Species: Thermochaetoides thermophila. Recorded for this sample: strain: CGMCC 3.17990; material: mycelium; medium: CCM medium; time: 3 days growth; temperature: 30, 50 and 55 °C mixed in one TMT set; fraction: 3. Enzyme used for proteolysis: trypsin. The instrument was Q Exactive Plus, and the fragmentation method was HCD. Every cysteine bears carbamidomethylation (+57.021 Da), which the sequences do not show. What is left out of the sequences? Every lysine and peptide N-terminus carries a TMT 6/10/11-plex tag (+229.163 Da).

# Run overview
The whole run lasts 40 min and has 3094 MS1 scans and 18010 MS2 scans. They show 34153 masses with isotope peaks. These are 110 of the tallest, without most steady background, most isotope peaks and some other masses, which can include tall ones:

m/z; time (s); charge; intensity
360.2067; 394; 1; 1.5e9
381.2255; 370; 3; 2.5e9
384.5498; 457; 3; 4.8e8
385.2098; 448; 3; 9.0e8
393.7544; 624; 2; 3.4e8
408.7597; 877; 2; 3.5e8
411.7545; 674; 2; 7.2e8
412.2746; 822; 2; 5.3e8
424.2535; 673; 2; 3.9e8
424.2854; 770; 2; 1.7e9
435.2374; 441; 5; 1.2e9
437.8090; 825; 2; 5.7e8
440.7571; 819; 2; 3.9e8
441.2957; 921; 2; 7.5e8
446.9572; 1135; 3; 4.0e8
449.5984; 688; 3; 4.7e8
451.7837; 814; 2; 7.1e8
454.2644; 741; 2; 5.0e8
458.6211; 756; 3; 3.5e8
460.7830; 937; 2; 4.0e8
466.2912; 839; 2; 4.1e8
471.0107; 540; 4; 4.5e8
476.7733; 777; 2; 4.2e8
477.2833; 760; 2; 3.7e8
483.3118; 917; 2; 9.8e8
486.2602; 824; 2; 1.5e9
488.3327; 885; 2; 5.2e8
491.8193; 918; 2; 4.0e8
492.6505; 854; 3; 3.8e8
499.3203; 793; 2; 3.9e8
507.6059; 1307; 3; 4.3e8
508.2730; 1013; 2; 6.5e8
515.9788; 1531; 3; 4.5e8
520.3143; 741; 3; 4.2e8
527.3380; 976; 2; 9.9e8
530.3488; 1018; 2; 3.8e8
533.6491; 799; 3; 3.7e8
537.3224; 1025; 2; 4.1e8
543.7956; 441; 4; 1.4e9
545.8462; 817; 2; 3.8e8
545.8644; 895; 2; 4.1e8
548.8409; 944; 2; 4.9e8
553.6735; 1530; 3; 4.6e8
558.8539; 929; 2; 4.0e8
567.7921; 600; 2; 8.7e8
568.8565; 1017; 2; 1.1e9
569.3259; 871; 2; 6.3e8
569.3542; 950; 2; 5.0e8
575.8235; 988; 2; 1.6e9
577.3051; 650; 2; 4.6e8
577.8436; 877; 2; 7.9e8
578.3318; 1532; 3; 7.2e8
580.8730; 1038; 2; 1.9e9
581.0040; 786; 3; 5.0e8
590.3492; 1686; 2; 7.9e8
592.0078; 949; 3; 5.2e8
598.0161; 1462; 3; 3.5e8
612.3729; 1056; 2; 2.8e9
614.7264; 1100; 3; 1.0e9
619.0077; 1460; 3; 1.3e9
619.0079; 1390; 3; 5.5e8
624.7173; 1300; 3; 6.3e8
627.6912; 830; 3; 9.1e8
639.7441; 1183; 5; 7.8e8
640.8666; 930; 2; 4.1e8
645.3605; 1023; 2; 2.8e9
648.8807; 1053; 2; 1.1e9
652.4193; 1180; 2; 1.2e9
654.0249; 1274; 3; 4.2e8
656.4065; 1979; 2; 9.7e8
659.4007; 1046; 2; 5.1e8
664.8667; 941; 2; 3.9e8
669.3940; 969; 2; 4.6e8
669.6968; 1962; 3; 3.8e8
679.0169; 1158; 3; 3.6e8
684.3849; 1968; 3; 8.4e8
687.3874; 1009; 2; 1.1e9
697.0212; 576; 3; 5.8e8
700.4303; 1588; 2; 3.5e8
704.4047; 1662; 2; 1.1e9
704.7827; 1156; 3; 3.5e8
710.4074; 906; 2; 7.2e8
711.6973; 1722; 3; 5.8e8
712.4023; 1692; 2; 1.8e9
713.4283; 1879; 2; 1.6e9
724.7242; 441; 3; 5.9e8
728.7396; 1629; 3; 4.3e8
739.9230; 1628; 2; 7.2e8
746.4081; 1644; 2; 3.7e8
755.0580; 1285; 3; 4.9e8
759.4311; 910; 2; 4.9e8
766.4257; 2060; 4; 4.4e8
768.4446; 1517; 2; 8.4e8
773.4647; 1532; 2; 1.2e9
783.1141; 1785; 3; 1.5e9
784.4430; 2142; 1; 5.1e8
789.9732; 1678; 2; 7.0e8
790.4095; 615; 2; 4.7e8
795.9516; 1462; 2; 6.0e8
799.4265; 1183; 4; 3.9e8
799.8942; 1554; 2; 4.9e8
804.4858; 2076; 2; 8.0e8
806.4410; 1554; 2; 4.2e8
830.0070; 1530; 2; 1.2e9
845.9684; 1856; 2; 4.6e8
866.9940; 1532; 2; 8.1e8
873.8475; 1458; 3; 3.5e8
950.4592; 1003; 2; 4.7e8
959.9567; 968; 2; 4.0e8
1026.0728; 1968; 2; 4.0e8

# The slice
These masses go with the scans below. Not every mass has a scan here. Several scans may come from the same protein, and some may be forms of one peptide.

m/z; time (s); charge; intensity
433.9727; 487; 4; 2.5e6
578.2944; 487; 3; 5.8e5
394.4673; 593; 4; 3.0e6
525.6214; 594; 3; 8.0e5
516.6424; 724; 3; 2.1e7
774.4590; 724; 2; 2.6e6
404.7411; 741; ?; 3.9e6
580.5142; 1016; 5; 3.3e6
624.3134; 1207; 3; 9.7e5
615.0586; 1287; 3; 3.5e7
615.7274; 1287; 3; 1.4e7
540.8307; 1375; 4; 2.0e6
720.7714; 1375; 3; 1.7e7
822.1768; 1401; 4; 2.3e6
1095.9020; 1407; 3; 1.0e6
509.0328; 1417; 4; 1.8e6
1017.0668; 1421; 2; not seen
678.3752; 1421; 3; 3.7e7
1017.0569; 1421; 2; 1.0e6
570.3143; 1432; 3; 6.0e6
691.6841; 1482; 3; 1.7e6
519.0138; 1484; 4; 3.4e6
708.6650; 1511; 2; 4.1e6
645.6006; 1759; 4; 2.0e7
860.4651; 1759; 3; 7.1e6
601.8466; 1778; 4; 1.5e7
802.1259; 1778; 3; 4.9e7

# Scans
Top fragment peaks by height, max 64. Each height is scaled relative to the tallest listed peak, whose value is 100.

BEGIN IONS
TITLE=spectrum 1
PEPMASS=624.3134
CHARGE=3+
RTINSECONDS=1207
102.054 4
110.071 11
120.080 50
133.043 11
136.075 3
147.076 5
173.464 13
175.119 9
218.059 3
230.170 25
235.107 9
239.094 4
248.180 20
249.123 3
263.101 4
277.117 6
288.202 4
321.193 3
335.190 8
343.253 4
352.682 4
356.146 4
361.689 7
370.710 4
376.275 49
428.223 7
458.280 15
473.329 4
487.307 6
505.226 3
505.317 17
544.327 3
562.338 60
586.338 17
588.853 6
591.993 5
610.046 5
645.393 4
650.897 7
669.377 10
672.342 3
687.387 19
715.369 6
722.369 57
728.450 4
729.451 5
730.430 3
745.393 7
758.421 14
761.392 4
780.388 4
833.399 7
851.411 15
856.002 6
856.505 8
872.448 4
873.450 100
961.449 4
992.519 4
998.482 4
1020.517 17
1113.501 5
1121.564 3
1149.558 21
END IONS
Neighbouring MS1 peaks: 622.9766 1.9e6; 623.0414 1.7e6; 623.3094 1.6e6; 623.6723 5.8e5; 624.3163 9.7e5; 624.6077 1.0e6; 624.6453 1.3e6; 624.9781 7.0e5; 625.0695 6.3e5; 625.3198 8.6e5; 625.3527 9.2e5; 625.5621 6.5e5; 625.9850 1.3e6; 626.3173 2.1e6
Possible peptides:
1. LDQTADFECGQ(deam)K: high
Peak assignments: y1 (376.275), y2 (505.317), y3 (562.338), y4 (722.369), y4++ (361.689), y5 (851.411), y6 (998.482), y7 (1113.501), b1 (343.253), b2 (458.280), b3 (586.338), b4 (687.387), b5 (758.421), b6 (873.450), b7 (1020.517), b8 (1149.558), y2-H2O (487.307), y3-H2O (544.327), y5-H2O (833.399), b4-H2O (669.377), a5 (730.430), a7 (992.519), a8 (1121.564), int. CG (218.059), int. DF-CO (235.107), int. FE-CO (249.123), int. DF (263.101), int. FE (277.117), immonium E (102.054), immonium F (120.080), immonium C(cam) (133.043), whole tag (230.170)

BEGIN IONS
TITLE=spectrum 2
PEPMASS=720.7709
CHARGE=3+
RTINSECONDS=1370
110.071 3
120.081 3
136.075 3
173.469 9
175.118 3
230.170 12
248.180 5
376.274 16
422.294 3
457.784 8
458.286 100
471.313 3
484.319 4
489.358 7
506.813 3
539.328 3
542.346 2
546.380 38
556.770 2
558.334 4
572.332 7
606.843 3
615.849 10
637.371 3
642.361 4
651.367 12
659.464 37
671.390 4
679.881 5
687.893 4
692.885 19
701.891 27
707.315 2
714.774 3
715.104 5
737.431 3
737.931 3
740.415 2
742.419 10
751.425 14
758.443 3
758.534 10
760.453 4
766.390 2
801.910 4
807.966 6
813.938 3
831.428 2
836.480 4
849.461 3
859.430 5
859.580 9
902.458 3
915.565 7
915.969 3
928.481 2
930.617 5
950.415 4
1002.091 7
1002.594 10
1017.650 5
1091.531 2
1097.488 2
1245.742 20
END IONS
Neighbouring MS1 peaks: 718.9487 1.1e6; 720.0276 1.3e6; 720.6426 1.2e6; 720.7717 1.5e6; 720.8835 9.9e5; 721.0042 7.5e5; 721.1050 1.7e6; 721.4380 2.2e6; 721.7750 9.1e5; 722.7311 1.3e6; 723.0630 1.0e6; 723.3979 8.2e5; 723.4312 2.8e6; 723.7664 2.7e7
Possible peptides:
1. VKNDPMSATVIGIK: high
Peak assignments: y1 (376.274), y2 (489.358), y3 (546.380), y4 (659.464), y5 (758.534), y6 (859.580), y7 (930.617), y8 (1017.650), y10 (1245.742), b4 (915.565), b4++ (458.286), b5++ (506.813), b6++ (572.332), b7++ (615.849), b8++ (651.367), b9++ (701.891), b10++ (751.425), b11++ (807.966), b12++ (836.480), b7-H2O++ (606.843), b8-H2O++ (642.361), b9-H2O++ (692.885), b10-H2O++ (742.419), precursor-H2O+++ (714.774), whole tag (230.170), precursor-H2O+++ isotope (715.104)

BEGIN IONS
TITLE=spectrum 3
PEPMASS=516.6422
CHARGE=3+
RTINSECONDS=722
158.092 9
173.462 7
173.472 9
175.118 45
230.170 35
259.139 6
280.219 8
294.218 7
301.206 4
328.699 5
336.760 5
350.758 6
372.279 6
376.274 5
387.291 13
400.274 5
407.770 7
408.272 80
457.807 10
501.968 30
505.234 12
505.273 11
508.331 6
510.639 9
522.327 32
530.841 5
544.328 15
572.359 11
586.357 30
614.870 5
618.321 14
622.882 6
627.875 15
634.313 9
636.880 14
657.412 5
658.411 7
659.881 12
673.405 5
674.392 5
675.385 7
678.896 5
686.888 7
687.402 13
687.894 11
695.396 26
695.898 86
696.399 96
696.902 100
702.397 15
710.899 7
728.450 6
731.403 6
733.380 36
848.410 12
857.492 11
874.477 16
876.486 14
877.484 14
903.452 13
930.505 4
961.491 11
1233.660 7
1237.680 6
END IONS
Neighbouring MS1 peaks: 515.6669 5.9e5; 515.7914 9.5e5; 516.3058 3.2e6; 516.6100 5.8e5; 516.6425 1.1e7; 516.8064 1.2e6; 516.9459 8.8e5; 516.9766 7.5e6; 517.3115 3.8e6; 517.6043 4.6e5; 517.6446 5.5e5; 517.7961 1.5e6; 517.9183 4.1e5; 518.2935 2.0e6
Possible peptides:
1. KLDVEQTTR: high
Peak assignments: y1 (175.118), y4 (505.273), y5 (634.313), y6 (733.380), y7 (848.410), y8 (961.491), b1++ (294.218), b2++ (350.758), b3++ (408.272), b4++ (457.807), b5++ (522.327), b6++ (586.357), b7++ (636.880), b8++ (687.402), y1-NH3 (158.092), y2-NH3 (259.139), b7-H2O++ (627.875), b8-NH3++ (678.896), precursor-H2O+++ (510.639), whole tag (230.170)
Likely co-fragmented peptide: AVLGSAER, charge 2, m/z 516.31; its peaks: b2 (400.274), b5 (657.412), b6 (728.450), y7 (731.403), b7 (857.492)

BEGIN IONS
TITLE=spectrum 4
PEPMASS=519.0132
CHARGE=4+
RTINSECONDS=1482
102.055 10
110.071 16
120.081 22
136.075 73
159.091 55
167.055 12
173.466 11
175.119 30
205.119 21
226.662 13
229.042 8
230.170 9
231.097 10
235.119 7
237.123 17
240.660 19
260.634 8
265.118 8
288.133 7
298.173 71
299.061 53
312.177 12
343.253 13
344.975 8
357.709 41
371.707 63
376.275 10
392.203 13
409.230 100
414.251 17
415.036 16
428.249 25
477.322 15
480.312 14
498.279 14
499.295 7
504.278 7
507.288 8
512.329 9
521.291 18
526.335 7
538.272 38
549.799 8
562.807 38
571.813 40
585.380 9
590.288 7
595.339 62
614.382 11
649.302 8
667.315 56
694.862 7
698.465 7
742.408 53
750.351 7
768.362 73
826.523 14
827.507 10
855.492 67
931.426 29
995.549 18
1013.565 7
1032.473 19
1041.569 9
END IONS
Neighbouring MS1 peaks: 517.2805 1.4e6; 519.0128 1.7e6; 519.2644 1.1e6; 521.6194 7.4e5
Possible peptides:
1. LHDFIWTYTEEPHR: high
Peak assignments: y1 (175.119), y2 (312.177), y3 (409.230), y3++ (205.119), y4 (538.272), y5 (667.315), y6 (768.362), y7 (931.426), y8 (1032.473), b1 (343.253), b2 (480.312), b2++ (240.660), b3 (595.339), b3++ (298.173), b4 (742.408), b4++ (371.707), b5 (855.492), b5++ (428.249), b6 (1041.569), b6++ (521.291), b7++ (571.813), y3-NH3 (392.203), y4-H2O++ (260.634), y5-H2O (649.302), y6-H2O (750.351), b7-H2O++ (562.807), b9-H2O++ (694.862), int. TE (231.097), int. PH (235.119), int. TY-CO (237.123), int. TY (265.118), int. WT (288.133), immonium E (102.055), immonium H (110.071), immonium F (120.081), immonium Y (136.075), immonium W (159.091), whole tag (230.170)
Likely co-fragmented peptide: LEILQIHTK, charge 3, m/z 518.33; its peaks: y1 (376.275), y2 (477.322), b3 (585.380), y3 (614.382), b4 (698.465), b5 (826.523)

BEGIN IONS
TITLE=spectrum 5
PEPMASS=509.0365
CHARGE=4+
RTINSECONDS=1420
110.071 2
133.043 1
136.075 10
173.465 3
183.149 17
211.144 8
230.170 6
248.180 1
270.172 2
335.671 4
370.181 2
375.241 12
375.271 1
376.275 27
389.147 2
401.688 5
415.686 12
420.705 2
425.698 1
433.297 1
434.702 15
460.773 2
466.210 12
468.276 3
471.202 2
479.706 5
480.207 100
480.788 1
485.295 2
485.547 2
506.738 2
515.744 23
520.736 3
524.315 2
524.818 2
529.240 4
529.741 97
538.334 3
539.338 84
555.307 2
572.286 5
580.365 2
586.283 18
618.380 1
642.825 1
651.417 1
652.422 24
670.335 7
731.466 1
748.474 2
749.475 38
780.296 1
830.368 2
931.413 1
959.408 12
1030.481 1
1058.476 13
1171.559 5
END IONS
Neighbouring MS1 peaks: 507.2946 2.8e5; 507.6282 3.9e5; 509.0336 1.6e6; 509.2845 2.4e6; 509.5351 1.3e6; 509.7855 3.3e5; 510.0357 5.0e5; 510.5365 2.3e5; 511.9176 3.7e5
Possible peptides:
1. THSDCEVIIPLYK: fairly high
Peak assignments: y1 (376.275), y2 (539.338), y2++ (270.172), y3 (652.422), y4 (749.475), y4++ (375.241), b2 (468.276), b3 (555.307), b4 (670.335), b4++ (335.671), b5 (830.368), b5++ (415.686), b6 (959.408), b6++ (480.207), b7 (1058.476), b7++ (529.741), b8 (1171.559), b8++ (586.283), b9++ (642.825), y4-H2O (731.466), b6-H2O++ (471.202), b7-H2O++ (520.736), a6 (931.413), a7 (1030.481), int. IP-CO (183.149), int. IP (211.144), int. CEV (389.147), immonium H (110.071), immonium C(cam) (133.043), immonium Y (136.075), whole tag (230.170)

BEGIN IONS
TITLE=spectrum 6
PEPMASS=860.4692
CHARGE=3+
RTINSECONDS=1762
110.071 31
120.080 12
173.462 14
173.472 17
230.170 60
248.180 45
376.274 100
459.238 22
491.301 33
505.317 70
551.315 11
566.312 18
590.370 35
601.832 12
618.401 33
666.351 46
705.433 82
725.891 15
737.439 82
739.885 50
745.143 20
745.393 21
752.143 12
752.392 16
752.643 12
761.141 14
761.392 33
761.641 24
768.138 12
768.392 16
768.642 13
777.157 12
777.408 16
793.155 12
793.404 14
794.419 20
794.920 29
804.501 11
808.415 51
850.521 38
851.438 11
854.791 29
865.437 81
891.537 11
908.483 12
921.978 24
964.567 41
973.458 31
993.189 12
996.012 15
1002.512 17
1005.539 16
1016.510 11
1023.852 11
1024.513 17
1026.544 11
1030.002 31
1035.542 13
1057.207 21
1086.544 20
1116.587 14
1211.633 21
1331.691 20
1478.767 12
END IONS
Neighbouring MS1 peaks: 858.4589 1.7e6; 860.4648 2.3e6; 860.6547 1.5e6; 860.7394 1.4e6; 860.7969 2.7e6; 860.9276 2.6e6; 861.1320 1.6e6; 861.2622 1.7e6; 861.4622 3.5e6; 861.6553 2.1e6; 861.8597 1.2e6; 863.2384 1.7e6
Possible peptides:
1. NDKWEAEFHNIFVDK: high
Peak assignments: y1 (376.274), y2 (491.301), y3 (590.370), y4 (737.439), y5 (850.521), y6 (964.567), y7++ (551.315), b2 (459.238), b5++ (566.312), b6++ (601.832), b7 (1331.691), b7++ (666.351), b8 (1478.767), b8++ (739.885), b9++ (808.415), b10++ (865.437), b11++ (921.978), precursor-NH3+++ (854.791), immonium H (110.071), immonium F (120.080), whole tag (230.170)

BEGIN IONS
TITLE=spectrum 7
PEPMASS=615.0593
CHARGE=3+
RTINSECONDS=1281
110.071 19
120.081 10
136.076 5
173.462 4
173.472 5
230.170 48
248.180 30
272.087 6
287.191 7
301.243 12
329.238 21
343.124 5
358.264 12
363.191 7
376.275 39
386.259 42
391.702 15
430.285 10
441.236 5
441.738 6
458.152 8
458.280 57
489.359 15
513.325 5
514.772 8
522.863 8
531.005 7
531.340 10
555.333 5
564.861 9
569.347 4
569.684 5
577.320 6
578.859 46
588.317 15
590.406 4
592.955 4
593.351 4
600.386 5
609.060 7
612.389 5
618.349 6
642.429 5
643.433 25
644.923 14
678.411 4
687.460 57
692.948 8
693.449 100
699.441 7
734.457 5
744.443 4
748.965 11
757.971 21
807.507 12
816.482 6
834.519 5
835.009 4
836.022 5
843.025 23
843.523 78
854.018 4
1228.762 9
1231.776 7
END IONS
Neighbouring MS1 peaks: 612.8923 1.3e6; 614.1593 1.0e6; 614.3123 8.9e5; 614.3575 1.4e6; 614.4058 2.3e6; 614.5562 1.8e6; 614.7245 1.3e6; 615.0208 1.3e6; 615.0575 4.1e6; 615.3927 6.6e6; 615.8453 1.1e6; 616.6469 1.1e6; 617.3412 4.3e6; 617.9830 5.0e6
Possible peptides:
1. VEPPFKPTIK: high
Peak assignments: y1 (376.275), y2 (489.359), y3 (590.406), y4 (687.460), y5++ (522.863), y7++ (644.923), y8++ (693.449), y9++ (757.971), b1 (329.238), b2 (458.280), b3 (555.333), b6++ (578.859), b9++ (734.457), y1-H2O (358.264), y3-NH3++ (287.191), y9-H2O++ (748.965), a1 (301.243), a2 (430.285), precursor-H2O+++ (609.060), int. PPFK (699.441), immonium F (120.081), whole tag (230.170)

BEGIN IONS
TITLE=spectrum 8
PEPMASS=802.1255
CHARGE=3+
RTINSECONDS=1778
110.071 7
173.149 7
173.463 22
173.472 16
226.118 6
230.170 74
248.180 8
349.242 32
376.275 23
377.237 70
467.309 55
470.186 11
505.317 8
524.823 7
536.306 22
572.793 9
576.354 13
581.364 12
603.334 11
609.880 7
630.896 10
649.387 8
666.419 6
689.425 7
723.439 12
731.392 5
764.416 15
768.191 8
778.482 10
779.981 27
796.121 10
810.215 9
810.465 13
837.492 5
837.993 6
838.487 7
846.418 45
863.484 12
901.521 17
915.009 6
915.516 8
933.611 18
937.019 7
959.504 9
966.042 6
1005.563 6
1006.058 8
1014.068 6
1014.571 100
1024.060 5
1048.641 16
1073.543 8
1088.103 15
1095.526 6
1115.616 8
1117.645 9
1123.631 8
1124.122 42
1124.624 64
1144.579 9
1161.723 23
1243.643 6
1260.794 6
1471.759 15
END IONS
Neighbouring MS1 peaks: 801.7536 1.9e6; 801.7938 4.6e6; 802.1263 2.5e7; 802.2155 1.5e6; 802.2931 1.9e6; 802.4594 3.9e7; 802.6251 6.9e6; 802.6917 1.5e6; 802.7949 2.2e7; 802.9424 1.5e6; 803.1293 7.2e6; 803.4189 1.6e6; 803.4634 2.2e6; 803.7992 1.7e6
Possible peptides:
1. FPEGADINAVLDKAEK: high
Peak assignments: y1 (376.275), y2 (505.317), y3 (576.354), y4 (933.611), y4++ (467.309), y5 (1048.641), y5++ (524.823), y6 (1161.723), y6++ (581.364), y7 (1260.794), y7++ (630.896), y8++ (666.419), y9++ (723.439), y10++ (779.981), y11++ (837.492), y13++ (901.521), y14++ (966.042), y15++ (1014.571), b1 (377.237), b3 (603.334), b5 (731.392), b6 (846.418), b7 (959.504), b8 (1073.543), b9 (1144.579), b10 (1243.643), b12 (1471.759), b13++ (915.009), y15-H2O++ (1005.563), a1 (349.242), precursor-H2O+++ (796.121), int. PEGAD (470.186), whole tag (230.170), y11++ isotope (837.993), b13++ isotope (915.516), y15-H2O++ isotope (1006.058)

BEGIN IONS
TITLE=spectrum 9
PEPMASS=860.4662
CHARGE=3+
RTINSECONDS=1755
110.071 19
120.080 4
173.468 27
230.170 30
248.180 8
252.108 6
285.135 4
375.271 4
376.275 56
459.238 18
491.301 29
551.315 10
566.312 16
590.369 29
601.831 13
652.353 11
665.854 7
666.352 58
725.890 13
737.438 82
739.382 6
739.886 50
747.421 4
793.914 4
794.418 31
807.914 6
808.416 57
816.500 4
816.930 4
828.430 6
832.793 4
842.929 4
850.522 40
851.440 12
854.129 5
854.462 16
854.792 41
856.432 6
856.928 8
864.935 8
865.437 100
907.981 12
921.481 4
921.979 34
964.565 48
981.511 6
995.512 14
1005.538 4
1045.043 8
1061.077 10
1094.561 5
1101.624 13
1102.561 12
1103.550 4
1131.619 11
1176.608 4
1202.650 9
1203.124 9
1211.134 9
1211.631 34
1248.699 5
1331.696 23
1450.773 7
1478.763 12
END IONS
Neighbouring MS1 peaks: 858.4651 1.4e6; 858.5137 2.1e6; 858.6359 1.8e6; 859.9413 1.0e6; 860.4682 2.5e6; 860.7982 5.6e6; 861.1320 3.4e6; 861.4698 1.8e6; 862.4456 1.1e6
Same precursor as scan 6 and at about the same time. The peaks in common include scan 6's b11++, y1, y2, y3, y4, y5, y6 and y7++.
Possible peptides:
1. NDKWEAEFHNIFVDK: high
Peak assignments: y1 (376.275), y2 (491.301), y3 (590.369), y4 (737.438), y5 (850.522), y6 (964.565), y7 (1101.624), y7++ (551.315), y8 (1248.699), y13++ (1061.077), b2 (459.238), b3 (816.500), b5 (1131.619), b5++ (566.312), b6 (1202.650), b6++ (601.831), b7 (1331.696), b7++ (666.352), b8 (1478.763), b8++ (739.886), b9++ (808.416), b10++ (865.437), b11++ (921.979), b12++ (995.512), b13++ (1045.043), b14++ (1102.561), b10-H2O++ (856.432), b10-NH3++ (856.928), a8 (1450.773), precursor-H2O+++ (854.462), precursor-NH3+++ (854.792), int. HN (252.108), int. FH (285.135), immonium H (110.071), immonium F (120.080), whole tag (230.170)

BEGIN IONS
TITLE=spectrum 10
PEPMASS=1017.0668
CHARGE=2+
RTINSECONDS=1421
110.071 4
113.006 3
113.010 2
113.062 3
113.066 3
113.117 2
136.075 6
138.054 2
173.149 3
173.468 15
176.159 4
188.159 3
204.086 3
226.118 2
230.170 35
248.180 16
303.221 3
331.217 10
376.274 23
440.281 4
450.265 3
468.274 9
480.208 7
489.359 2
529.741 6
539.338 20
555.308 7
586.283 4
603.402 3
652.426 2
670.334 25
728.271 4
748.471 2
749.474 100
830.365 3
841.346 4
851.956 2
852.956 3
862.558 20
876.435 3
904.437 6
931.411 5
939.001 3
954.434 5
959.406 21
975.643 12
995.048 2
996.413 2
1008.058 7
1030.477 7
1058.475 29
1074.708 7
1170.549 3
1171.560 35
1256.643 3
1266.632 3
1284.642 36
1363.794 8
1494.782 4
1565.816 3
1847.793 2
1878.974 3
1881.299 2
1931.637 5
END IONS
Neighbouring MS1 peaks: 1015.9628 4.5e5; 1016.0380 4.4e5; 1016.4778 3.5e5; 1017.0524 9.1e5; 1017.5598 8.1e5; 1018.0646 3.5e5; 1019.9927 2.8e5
Same neutral mass as scan 5, at another charge and at about the same time. Shared peaks include scan 5's b7, b7++, b8, b8++, y1, y2, y3 and y4.
Possible peptides:
1. THSDCEVIIPLYK: fairly high
Peak assignments: y1 (376.274), y2 (539.338), y3 (652.426), y4 (749.474), y5 (862.558), y6 (975.643), y7 (1074.708), y9 (1363.794), y12++ (851.956), b1 (331.217), b2 (468.274), b3 (555.308), b4 (670.334), b5 (830.365), b6 (959.406), b6++ (480.208), b7 (1058.475), b7++ (529.741), b8 (1171.560), b8++ (586.283), b9 (1284.642), b11 (1494.782), b2-H2O (450.265), b9-H2O (1266.632), a1 (303.221), a2 (440.281), a6 (931.411), a7 (1030.477), a9 (1256.643), precursor-H2O++ (1008.058), immonium H (110.071), immonium Y (136.075), whole tag (230.170)

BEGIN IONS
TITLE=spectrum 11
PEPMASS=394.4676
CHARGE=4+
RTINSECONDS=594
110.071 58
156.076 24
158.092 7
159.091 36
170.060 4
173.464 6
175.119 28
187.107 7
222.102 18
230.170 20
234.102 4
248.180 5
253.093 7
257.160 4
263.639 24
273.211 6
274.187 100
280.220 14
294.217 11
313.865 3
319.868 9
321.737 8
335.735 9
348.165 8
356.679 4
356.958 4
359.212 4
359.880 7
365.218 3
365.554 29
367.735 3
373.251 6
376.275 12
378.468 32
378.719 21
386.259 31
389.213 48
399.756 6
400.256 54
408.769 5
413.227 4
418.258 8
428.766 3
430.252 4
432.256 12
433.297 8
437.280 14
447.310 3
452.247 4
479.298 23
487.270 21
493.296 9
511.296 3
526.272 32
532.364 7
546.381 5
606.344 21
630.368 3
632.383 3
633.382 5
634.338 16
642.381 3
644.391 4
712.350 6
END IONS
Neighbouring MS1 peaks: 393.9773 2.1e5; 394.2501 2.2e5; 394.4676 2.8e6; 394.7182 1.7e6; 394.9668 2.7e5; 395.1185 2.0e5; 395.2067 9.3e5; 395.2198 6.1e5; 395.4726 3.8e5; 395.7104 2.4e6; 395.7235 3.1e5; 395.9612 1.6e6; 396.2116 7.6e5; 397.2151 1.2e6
Possible peptides:
1. KM(ox)EWHDVR: high
Peak assignments: y1 (175.119), y2 (274.187), y3 (389.213), y4 (526.272), y4++ (263.639), y5 (712.350), y5++ (356.679), b1++ (294.217), b2++ (367.735), b3++ (432.256), y1-NH3 (158.092), y2-NH3 (257.160), y5-NH3++ (348.165), precursor-CH4SO++++ (378.468), int. HD (253.093), immonium H (110.071), immonium W (159.091), whole tag (230.170), precursor-CH4SO++++ isotope (378.719)

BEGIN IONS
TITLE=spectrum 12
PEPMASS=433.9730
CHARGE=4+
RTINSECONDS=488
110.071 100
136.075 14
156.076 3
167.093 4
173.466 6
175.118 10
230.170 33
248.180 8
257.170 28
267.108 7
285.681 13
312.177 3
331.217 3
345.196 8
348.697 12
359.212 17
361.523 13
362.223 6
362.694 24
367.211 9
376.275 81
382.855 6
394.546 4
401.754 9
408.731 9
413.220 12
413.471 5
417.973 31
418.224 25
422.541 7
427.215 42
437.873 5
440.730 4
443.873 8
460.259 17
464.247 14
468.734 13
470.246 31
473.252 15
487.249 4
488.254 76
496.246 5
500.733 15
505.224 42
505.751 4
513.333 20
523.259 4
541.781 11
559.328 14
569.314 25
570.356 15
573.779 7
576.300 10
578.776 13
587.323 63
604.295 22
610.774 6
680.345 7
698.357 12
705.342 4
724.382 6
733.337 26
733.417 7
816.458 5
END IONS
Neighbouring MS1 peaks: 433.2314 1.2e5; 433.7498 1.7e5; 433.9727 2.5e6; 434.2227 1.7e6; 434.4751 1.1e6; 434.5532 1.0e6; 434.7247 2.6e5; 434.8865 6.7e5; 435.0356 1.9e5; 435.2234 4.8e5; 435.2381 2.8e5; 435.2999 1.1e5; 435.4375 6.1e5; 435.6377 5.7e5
Possible peptides:
1. EEVHEM(ox)YGHK: high
Peak assignments: y1 (376.275), y2 (513.333), y2++ (257.170), y3 (570.356), y3++ (285.681), y4 (733.417), y4++ (367.211), y5++ (440.730), y7++ (573.779), y7+++ (382.855), b1 (359.212), b2 (488.254), b3 (587.323), b4 (724.382), b4++ (362.694), b5++ (427.215), b6++ (500.733), b8++ (610.774), y5-CH4SO (816.458), y5-CH4SO++ (408.731), y6-H2O++ (496.246), y7-CH4SO++ (541.781), b2-H2O (470.246), b3-H2O (569.314), a1 (331.217), a2 (460.259), a3 (559.328), precursor-CH4SO++++ (417.973), int. HE (267.108), immonium H (110.071), immonium Y (136.075), whole tag (230.170), precursor-CH4SO++++ isotope (418.224)

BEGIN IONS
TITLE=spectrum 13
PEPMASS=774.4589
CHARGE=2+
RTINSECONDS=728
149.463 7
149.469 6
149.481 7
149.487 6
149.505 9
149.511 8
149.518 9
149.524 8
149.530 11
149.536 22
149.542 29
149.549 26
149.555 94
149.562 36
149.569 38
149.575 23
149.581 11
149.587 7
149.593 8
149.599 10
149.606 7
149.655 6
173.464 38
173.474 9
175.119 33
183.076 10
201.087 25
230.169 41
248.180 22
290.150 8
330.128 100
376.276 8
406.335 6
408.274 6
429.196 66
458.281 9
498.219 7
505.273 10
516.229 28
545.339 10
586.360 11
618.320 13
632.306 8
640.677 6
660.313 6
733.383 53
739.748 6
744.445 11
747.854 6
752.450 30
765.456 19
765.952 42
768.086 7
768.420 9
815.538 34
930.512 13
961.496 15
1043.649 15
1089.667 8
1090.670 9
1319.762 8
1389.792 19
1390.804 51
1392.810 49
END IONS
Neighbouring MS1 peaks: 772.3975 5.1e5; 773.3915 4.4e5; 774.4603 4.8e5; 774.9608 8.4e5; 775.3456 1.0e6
The same neutral mass as scan 3, in a different charge state and at about the same time. Shared peaks include scan 3's b6++, y1, y4, y6 and y8.
Possible peptides:
1. KLDVEQTTR: fairly high
Peak assignments: y1 (175.119), y4 (505.273), y6 (733.383), y8 (961.496), b3 (815.538), b5 (1043.649), b6++ (586.360), precursor-H2O++ (765.456), precursor-NH3++ (765.952), whole tag (230.169)

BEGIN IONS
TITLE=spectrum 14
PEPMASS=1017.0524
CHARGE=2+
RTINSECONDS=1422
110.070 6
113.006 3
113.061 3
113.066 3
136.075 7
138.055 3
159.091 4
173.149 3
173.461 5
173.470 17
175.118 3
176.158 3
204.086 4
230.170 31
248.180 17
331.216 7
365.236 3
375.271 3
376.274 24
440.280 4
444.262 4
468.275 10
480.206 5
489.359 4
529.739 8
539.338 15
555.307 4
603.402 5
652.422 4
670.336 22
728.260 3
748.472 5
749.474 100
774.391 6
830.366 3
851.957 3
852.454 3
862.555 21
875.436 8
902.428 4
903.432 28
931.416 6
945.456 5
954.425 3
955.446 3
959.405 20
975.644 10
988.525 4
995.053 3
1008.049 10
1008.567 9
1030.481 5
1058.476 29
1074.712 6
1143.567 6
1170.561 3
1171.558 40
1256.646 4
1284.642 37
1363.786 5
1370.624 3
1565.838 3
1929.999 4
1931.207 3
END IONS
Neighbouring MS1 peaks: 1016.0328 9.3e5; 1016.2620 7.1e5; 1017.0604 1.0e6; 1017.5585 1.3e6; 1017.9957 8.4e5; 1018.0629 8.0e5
Same neutral mass as scan 5, at another charge and at about the same time. Shared peaks include scan 5's b6++, b7, b7++, b8, y1, y2, y3 and y4.
Possible peptides:
1. THSDCEVIIPLYK: fairly high
Peak assignments: y1 (376.274), y2 (539.338), y3 (652.422), y4 (749.474), y5 (862.555), y6 (975.644), y7 (1074.712), y9 (1363.786), y11 (1565.838), y12++ (851.957), b1 (331.216), b2 (468.275), b3 (555.307), b4 (670.336), b5 (830.366), b6 (959.405), b6++ (480.206), b7 (1058.476), b7++ (529.739), b8 (1171.558), b9 (1284.642), a2 (440.280), a6 (931.416), a7 (1030.481), a8 (1143.567), a9 (1256.646), precursor-H2O++ (1008.049), immonium H (110.070), immonium Y (136.075), whole tag (230.170), y12++ isotope (852.454)

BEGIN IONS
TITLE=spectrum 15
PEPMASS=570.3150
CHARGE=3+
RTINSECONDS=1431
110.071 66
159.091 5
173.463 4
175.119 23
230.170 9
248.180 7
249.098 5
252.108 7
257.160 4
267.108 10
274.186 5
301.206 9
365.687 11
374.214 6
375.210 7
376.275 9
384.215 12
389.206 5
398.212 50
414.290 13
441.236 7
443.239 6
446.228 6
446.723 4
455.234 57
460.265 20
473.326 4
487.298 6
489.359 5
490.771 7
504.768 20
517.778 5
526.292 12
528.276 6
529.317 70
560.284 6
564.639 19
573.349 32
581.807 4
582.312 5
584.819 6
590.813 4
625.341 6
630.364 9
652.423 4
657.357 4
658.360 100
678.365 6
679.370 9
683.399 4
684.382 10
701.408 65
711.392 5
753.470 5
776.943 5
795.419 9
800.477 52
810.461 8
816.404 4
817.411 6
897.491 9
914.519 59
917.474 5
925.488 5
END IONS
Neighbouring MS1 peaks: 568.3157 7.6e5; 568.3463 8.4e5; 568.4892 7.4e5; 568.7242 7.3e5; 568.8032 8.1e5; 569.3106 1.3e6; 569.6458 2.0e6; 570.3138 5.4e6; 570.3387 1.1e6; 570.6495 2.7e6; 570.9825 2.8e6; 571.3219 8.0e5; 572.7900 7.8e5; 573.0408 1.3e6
Possible peptides:
1. ALN(deam)EHNVQIWVR: high
Peak assignments: y1 (175.119), y2 (274.186), y3 (460.265), y4 (573.349), y5 (701.408), y6 (800.477), y7 (914.519), y8++ (526.292), y9++ (590.813), b1 (301.206), b2 (414.290), b3 (529.317), b4 (658.360), b5 (795.419), b5++ (398.212), b6++ (455.234), b7++ (504.768), b9++ (625.341), y2-NH3 (257.160), y3-NH3 (443.239), y5-NH3 (684.382), y7-NH3 (897.491), y8-NH3++ (517.778), y9-H2O++ (581.807), b5-H2O++ (389.206), b6-H2O++ (446.228), b6-NH3++ (446.723), b8-NH3++ (560.284), a4 (630.364), precursor-NH3+++ (564.639), int. EH-H2O (249.098), int. HN (252.108), int. EH (267.108), immonium H (110.071), immonium W (159.091), whole tag (230.170), y9-H2O++ isotope (582.312)

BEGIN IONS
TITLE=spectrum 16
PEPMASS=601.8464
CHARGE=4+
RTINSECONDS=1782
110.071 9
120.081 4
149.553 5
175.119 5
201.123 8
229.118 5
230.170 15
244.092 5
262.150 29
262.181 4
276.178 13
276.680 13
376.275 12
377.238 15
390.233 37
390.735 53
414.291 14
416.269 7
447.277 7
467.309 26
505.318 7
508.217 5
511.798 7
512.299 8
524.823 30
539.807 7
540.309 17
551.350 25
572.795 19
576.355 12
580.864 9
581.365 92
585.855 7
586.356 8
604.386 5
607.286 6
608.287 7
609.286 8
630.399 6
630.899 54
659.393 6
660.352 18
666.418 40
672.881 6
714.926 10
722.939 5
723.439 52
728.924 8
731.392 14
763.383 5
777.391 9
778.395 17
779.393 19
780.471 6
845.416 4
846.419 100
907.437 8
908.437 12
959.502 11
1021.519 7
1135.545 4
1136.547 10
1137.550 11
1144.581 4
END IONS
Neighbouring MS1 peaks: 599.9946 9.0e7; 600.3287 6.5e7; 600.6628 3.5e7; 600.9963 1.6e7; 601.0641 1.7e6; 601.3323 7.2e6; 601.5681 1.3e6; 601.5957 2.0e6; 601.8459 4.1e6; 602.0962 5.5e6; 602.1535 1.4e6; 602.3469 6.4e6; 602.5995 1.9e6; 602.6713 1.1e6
The same neutral mass as scan 8, in a different charge state and at about the same time. Recurring here: scan 8's y2, y3, y4++, y5++, y6++, y7++, y8++ and y9++.
Possible peptides:
1. FPEGADINAVLDKAEK: high
Peak assignments: y1 (376.275), y2 (505.318), y3 (576.355), y4++ (467.309), y5++ (524.823), y6++ (581.365), y7++ (630.899), y8++ (666.418), y9++ (723.439), b1 (377.238), b4 (660.352), b5 (731.392), b6 (846.419), b7 (959.502), b9 (1144.581), y9-NH3++ (714.926), int. DI-CO (201.123), int. DI (229.118), int. GAD (244.092), immonium F (120.081), whole tag (230.170)

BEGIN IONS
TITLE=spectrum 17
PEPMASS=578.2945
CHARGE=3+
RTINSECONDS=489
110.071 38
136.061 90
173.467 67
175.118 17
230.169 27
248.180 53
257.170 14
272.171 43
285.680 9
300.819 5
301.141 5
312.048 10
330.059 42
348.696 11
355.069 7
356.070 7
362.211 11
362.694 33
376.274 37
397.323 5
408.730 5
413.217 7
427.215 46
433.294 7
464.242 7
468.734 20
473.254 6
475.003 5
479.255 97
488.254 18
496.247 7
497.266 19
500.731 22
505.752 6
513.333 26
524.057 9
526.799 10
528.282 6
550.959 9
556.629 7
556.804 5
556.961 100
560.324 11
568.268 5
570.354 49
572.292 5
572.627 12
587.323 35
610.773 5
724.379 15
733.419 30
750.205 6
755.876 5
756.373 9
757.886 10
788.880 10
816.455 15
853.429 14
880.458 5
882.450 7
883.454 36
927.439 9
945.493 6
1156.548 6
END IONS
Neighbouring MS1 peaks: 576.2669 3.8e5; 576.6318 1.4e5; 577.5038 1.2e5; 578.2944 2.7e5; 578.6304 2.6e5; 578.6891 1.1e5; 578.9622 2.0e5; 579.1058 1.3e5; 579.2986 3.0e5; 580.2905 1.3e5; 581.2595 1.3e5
The same neutral mass as scan 12, in a different charge state and at about the same time. The peaks in common include scan 12's b6++, b8++, y1, y2, y2++, y3, y3++ and y4.
Possible peptides:
1. EEVHEM(ox)YGHK: high
Peak assignments: y1 (376.274), y2 (513.333), y2++ (257.170), y3 (570.354), y3++ (285.680), y4 (733.419), y5 (880.458), b2 (488.254), b3 (587.323), b4 (724.379), b4++ (362.694), b5 (853.429), b5++ (427.215), b6++ (500.731), b8++ (610.773), y5-CH4SO (816.455), y6-CH4SO (945.493), y6-H2O++ (496.247), b8-CH4SO (1156.548), precursor-CH4SO+++ (556.961), precursor-H2O+++ (572.292), immonium H (110.071), whole tag (230.169)

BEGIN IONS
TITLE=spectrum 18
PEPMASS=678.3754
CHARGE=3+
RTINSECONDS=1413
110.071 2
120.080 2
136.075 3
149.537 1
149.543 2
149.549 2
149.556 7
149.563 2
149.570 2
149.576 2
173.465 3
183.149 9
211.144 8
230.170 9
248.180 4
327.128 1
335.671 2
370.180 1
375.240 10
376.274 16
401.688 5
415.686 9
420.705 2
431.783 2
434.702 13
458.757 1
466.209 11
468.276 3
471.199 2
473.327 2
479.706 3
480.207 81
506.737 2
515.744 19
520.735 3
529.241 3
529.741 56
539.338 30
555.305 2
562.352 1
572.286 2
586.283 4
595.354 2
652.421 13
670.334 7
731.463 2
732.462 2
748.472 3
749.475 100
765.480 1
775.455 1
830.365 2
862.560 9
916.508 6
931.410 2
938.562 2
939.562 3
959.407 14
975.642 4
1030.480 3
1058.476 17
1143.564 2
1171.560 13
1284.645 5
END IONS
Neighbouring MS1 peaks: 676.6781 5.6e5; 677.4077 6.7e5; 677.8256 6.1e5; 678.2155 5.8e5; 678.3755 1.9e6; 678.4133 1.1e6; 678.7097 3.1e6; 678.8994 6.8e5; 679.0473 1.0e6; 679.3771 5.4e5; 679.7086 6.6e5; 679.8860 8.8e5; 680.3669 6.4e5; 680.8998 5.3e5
Same neutral mass as scan 5, at another charge and at about the same time. The peaks in common include that scan's b7++, b8, b8++, y1, y2, y3, y4 and y4++.
Possible peptides:
1. THSDCEVIIPLYK: high
Peak assignments: y1 (376.274), y2 (539.338), y3 (652.421), y4 (749.475), y4++ (375.240), y5 (862.560), y5++ (431.783), y6 (975.642), b2 (468.276), b3 (555.305), b4 (670.334), b4++ (335.671), b5 (830.365), b5++ (415.686), b6 (959.407), b6++ (480.207), b7 (1058.476), b7++ (529.741), b8 (1171.560), b8++ (586.283), b9 (1284.645), y4-H2O (731.463), b6-H2O++ (471.199), b7-H2O++ (520.735), a6 (931.410), a7 (1030.480), a8 (1143.564), int. IP-CO (183.149), int. IP (211.144), immonium H (110.071), immonium Y (136.075), whole tag (230.170)

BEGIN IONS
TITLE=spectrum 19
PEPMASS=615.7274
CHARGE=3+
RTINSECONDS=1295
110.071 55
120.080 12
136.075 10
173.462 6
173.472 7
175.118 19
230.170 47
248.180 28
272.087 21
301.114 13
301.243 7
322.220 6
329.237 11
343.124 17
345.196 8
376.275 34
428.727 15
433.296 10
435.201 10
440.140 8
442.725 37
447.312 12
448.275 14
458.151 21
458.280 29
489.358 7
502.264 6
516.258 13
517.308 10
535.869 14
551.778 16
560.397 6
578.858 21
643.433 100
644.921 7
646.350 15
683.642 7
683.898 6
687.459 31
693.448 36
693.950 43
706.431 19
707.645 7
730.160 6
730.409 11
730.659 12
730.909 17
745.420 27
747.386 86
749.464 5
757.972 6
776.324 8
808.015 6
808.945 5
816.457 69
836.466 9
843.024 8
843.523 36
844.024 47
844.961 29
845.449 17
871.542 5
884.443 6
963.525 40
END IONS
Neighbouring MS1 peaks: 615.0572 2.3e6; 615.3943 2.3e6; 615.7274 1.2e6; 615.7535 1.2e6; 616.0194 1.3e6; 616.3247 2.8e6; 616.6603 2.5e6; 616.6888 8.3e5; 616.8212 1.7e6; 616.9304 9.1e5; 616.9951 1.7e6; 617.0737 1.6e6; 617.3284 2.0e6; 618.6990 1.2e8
Possible peptides:
1. VEPPFKPTIK selected as M+2: high
Peak assignments: y1 (376.275), y2 (489.358), y4 (687.459), y7++ (644.921), y8++ (693.448), y9++ (757.972), b1 (329.237), b2 (458.280), b6++ (578.858), a1 (301.243), immonium F (120.080), whole tag (230.170), y8++ isotope (693.950)

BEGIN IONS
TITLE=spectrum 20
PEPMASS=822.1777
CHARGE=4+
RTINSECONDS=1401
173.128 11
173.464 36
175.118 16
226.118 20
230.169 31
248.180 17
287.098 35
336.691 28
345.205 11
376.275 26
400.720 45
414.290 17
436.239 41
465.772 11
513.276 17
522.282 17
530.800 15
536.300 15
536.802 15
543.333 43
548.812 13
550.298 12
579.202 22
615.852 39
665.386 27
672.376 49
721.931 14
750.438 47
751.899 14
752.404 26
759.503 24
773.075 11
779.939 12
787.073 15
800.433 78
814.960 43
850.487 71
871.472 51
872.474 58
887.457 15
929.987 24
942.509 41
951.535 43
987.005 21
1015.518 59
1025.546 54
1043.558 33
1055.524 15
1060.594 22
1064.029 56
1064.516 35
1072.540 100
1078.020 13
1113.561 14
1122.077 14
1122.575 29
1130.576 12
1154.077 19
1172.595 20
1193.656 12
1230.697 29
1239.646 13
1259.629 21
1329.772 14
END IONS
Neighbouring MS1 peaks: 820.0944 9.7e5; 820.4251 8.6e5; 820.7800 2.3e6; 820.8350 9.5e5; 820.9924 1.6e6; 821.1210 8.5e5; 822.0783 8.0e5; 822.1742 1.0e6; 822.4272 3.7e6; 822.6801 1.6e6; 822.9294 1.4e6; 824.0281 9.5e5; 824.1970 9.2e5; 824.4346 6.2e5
Possible peptides:
1. LAEEQAATVNGNDDEGLVGIGEDNKLR: high
Peak assignments: y1 (175.118), y4 (759.503), y7 (1060.594), y7++ (530.800), y9 (1230.697), y9++ (615.852), y10 (1329.772), y10++ (665.386), y11++ (721.931), y12++ (750.438), y13++ (814.960), y14++ (872.474), y15++ (929.987), y16++ (987.005), y17++ (1015.518), y18++ (1072.540), y19++ (1122.077), y20++ (1172.595), b2 (414.290), b3 (543.333), b4 (672.376), b5 (800.433), b6 (871.472), b7 (942.509), b8 (1043.558), y7-NH3++ (522.282), y18-NH3++ (1064.029), y19-NH3++ (1113.561), b8-H2O (1025.546), b10-NH3 (1239.646), int. GND (287.098), whole tag (230.169), y19++ isotope (1122.575)

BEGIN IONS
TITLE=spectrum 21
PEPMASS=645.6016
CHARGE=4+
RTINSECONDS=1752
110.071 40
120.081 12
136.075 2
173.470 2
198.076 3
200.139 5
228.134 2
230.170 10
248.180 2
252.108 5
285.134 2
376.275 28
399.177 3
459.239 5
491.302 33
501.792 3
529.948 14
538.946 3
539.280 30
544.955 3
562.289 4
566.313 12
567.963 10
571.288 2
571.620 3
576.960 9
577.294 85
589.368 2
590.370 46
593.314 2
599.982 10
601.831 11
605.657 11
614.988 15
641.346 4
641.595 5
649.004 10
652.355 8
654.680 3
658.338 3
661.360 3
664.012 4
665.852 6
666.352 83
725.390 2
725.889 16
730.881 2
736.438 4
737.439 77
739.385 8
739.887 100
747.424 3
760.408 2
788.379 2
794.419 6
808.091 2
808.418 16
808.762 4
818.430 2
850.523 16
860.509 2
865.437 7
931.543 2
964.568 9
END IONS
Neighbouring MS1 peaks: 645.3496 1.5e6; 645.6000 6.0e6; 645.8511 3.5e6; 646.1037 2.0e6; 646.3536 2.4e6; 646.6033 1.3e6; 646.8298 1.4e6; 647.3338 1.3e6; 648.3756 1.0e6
Same neutral mass as scan 9, in a different charge state and at about the same time. Shared peaks include scan 9's b9++, b10++, y1, y2, y3, y4, y5 and y6.
Possible peptides:
1. NDKWEAEFHNIFVDK: high
Peak assignments: y1 (376.275), y2 (491.302), y3 (590.370), y4 (737.439), y5 (850.523), y6 (964.568), b2 (459.239), b4++ (501.792), b5++ (566.313), b6++ (601.831), b7++ (666.352), b8++ (739.887), b9++ (808.418), b9+++ (539.280), b10++ (865.437), b10+++ (577.294), b11+++ (614.988), b12+++ (664.012), b6-NH3++ (593.314), b8-H2O++ (730.881), precursor-NH3++++ (641.346), int. NI-CO (200.139), int. NI (228.134), int. HN (252.108), int. FH (285.134), int. FHN (399.177), immonium H (110.071), immonium F (120.081), whole tag (230.170), precursor-NH3++++ isotope (641.595)

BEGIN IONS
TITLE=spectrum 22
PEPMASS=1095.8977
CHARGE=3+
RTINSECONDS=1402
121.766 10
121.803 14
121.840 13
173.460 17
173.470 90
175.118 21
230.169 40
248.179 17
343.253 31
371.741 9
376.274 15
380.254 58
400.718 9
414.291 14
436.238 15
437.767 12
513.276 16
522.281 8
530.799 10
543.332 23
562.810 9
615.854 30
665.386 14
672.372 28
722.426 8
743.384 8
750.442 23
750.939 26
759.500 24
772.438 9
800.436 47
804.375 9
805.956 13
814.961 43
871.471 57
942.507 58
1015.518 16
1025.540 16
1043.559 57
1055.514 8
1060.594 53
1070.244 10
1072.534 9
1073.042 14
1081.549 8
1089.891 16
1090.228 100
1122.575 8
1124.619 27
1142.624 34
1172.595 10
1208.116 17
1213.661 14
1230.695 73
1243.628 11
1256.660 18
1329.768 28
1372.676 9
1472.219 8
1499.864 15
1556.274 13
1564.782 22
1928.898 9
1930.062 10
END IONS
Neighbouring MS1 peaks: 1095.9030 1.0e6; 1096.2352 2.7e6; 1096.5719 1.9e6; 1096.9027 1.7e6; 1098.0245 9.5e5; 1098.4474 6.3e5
Same neutral mass as scan 20, in a different charge state and at about the same time. The peaks in common include that scan's y9++, y10, y10++, y12++, y13++, y17++, y18++ and y20++.
Possible peptides:
1. LAEEQAATVNGNDDEGLVGIGEDNKLR: high
Peak assignments: y1 (175.118), y4 (759.500), y4++ (380.254), y5++ (437.767), y7 (1060.594), y7++ (530.799), y9 (1230.695), y9++ (615.854), y10 (1329.768), y10++ (665.386), y12 (1499.864), y12++ (750.442), y13++ (814.961), y17++ (1015.518), y18++ (1072.534), y20++ (1172.595), y21++ (1208.116), y22++ (1243.628), y26++ (1472.219), b1 (343.253), b2 (414.291), b3 (543.332), b4 (672.372), b5 (800.436), b6 (871.471), b7 (942.507), b8 (1043.559), b9 (1142.624), b10 (1256.660), b26++ (1556.274), y4-NH3++ (371.741), y7-NH3++ (522.281), y9-NH3 (1213.661), y13-H2O++ (805.956), b8-H2O (1025.540), b9-H2O (1124.619), a5 (772.438), precursor-H2O+++ (1089.891), precursor-NH3+++ (1090.228), whole tag (230.169), y12++ isotope (750.939), y18++ isotope (1073.042)

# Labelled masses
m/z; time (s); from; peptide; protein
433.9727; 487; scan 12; EEVHEM(ox)YGHK; Protein kinase C-like (G0S7P8)
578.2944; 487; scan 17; EEVHEM(ox)YGHK; Protein kinase C-like (G0S7P8)
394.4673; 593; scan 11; KM(ox)EWHDVR; ATP-dependent 6-phosphofructokinase (G0S1R4)
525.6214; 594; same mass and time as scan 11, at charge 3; KM(ox)EWHDVR; ATP-dependent 6-phosphofructokinase (G0S1R4)
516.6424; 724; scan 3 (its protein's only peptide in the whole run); KLDVEQTTR; General alpha-glucoside permease (G0S6X5) (rests on one peptide)
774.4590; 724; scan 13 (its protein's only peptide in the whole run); KLDVEQTTR; General alpha-glucoside permease (G0S6X5) (rests on one peptide)
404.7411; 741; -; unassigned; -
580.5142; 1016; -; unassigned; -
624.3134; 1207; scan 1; LDQTADFECGQ(deam)K; ATP citrate synthase (G0S248)
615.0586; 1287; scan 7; VEPPFKPTIK; Protein kinase C-like (G0S7P8)
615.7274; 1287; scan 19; VEPPFKPTIK selected as M+2; Protein kinase C-like (G0S7P8)
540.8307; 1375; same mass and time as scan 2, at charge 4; VKNDPMSATVIGIK; ATP-dependent 6-phosphofructokinase (G0S1R4)
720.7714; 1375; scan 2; VKNDPMSATVIGIK; ATP-dependent 6-phosphofructokinase (G0S1R4)
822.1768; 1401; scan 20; LAEEQAATVNGNDDEGLVGIGEDNKLR; asparagine synthase (glutamine-hydrolyzing) (G0SEB2)
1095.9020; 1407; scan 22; LAEEQAATVNGNDDEGLVGIGEDNKLR; asparagine synthase (glutamine-hydrolyzing) (G0SEB2)
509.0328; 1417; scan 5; THSDCEVIIPLYK; asparagine synthase (glutamine-hydrolyzing) (G0SEB2)
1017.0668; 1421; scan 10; THSDCEVIIPLYK; asparagine synthase (glutamine-hydrolyzing) (G0SEB2)
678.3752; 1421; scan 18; THSDCEVIIPLYK; asparagine synthase (glutamine-hydrolyzing) (G0SEB2)
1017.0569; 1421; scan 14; THSDCEVIIPLYK; asparagine synthase (glutamine-hydrolyzing) (G0SEB2)
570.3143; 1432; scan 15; ALN(deam)EHNVQIWVR; ATP citrate synthase (G0S248)
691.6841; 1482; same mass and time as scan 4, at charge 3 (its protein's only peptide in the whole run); LHDFIWTYTEEPHR; Sphingolipid delta(4)-desaturase (G0SEH5) (rests on one peptide)
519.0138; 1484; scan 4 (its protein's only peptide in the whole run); LHDFIWTYTEEPHR; Sphingolipid delta(4)-desaturase (G0SEH5) (rests on one peptide)
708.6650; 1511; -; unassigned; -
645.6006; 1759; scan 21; NDKWEAEFHNIFVDK; Protein kinase C-like (G0S7P8)
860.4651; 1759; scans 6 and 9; NDKWEAEFHNIFVDK; Protein kinase C-like (G0S7P8)
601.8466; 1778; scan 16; FPEGADINAVLDKAEK; ATP citrate synthase (G0S248)
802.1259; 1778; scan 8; FPEGADINAVLDKAEK; ATP citrate synthase (G0S248)

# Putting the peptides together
- Scans 1, 8, 15 and 16: 3 peptides of ATP citrate synthase (CTHT_0015970, G0S248, Chaetomium thermophilum). These scans cover residues 47-62, 248-259 and 422-433 of its 489 residues.
- Scans 2 and 11: 2 peptides of ATP-dependent 6-phosphofructokinase (CTHT_0014530, G0S1R4, Chaetomium thermophilum). These scans cover residues 207-214 and 856-869 of its 936 residues.
- Scans 5, 10, 14, 18, 20 and 22: 2 peptides of asparagine synthase (glutamine-hydrolyzing) (CTHT_0063130, G0SEB2, Chaetomium thermophilum). These scans cover residues 86-98 and 249-275 of its 565 residues.
- Scans 6, 7, 9, 12, 17, 19 and 21: 3 peptides of Protein kinase C-like (CTHT_0037100, G0S7P8, Chaetomium thermophilum). These scans cover residues 276-290, 433-442 and 1093-1102 of its 1147 residues.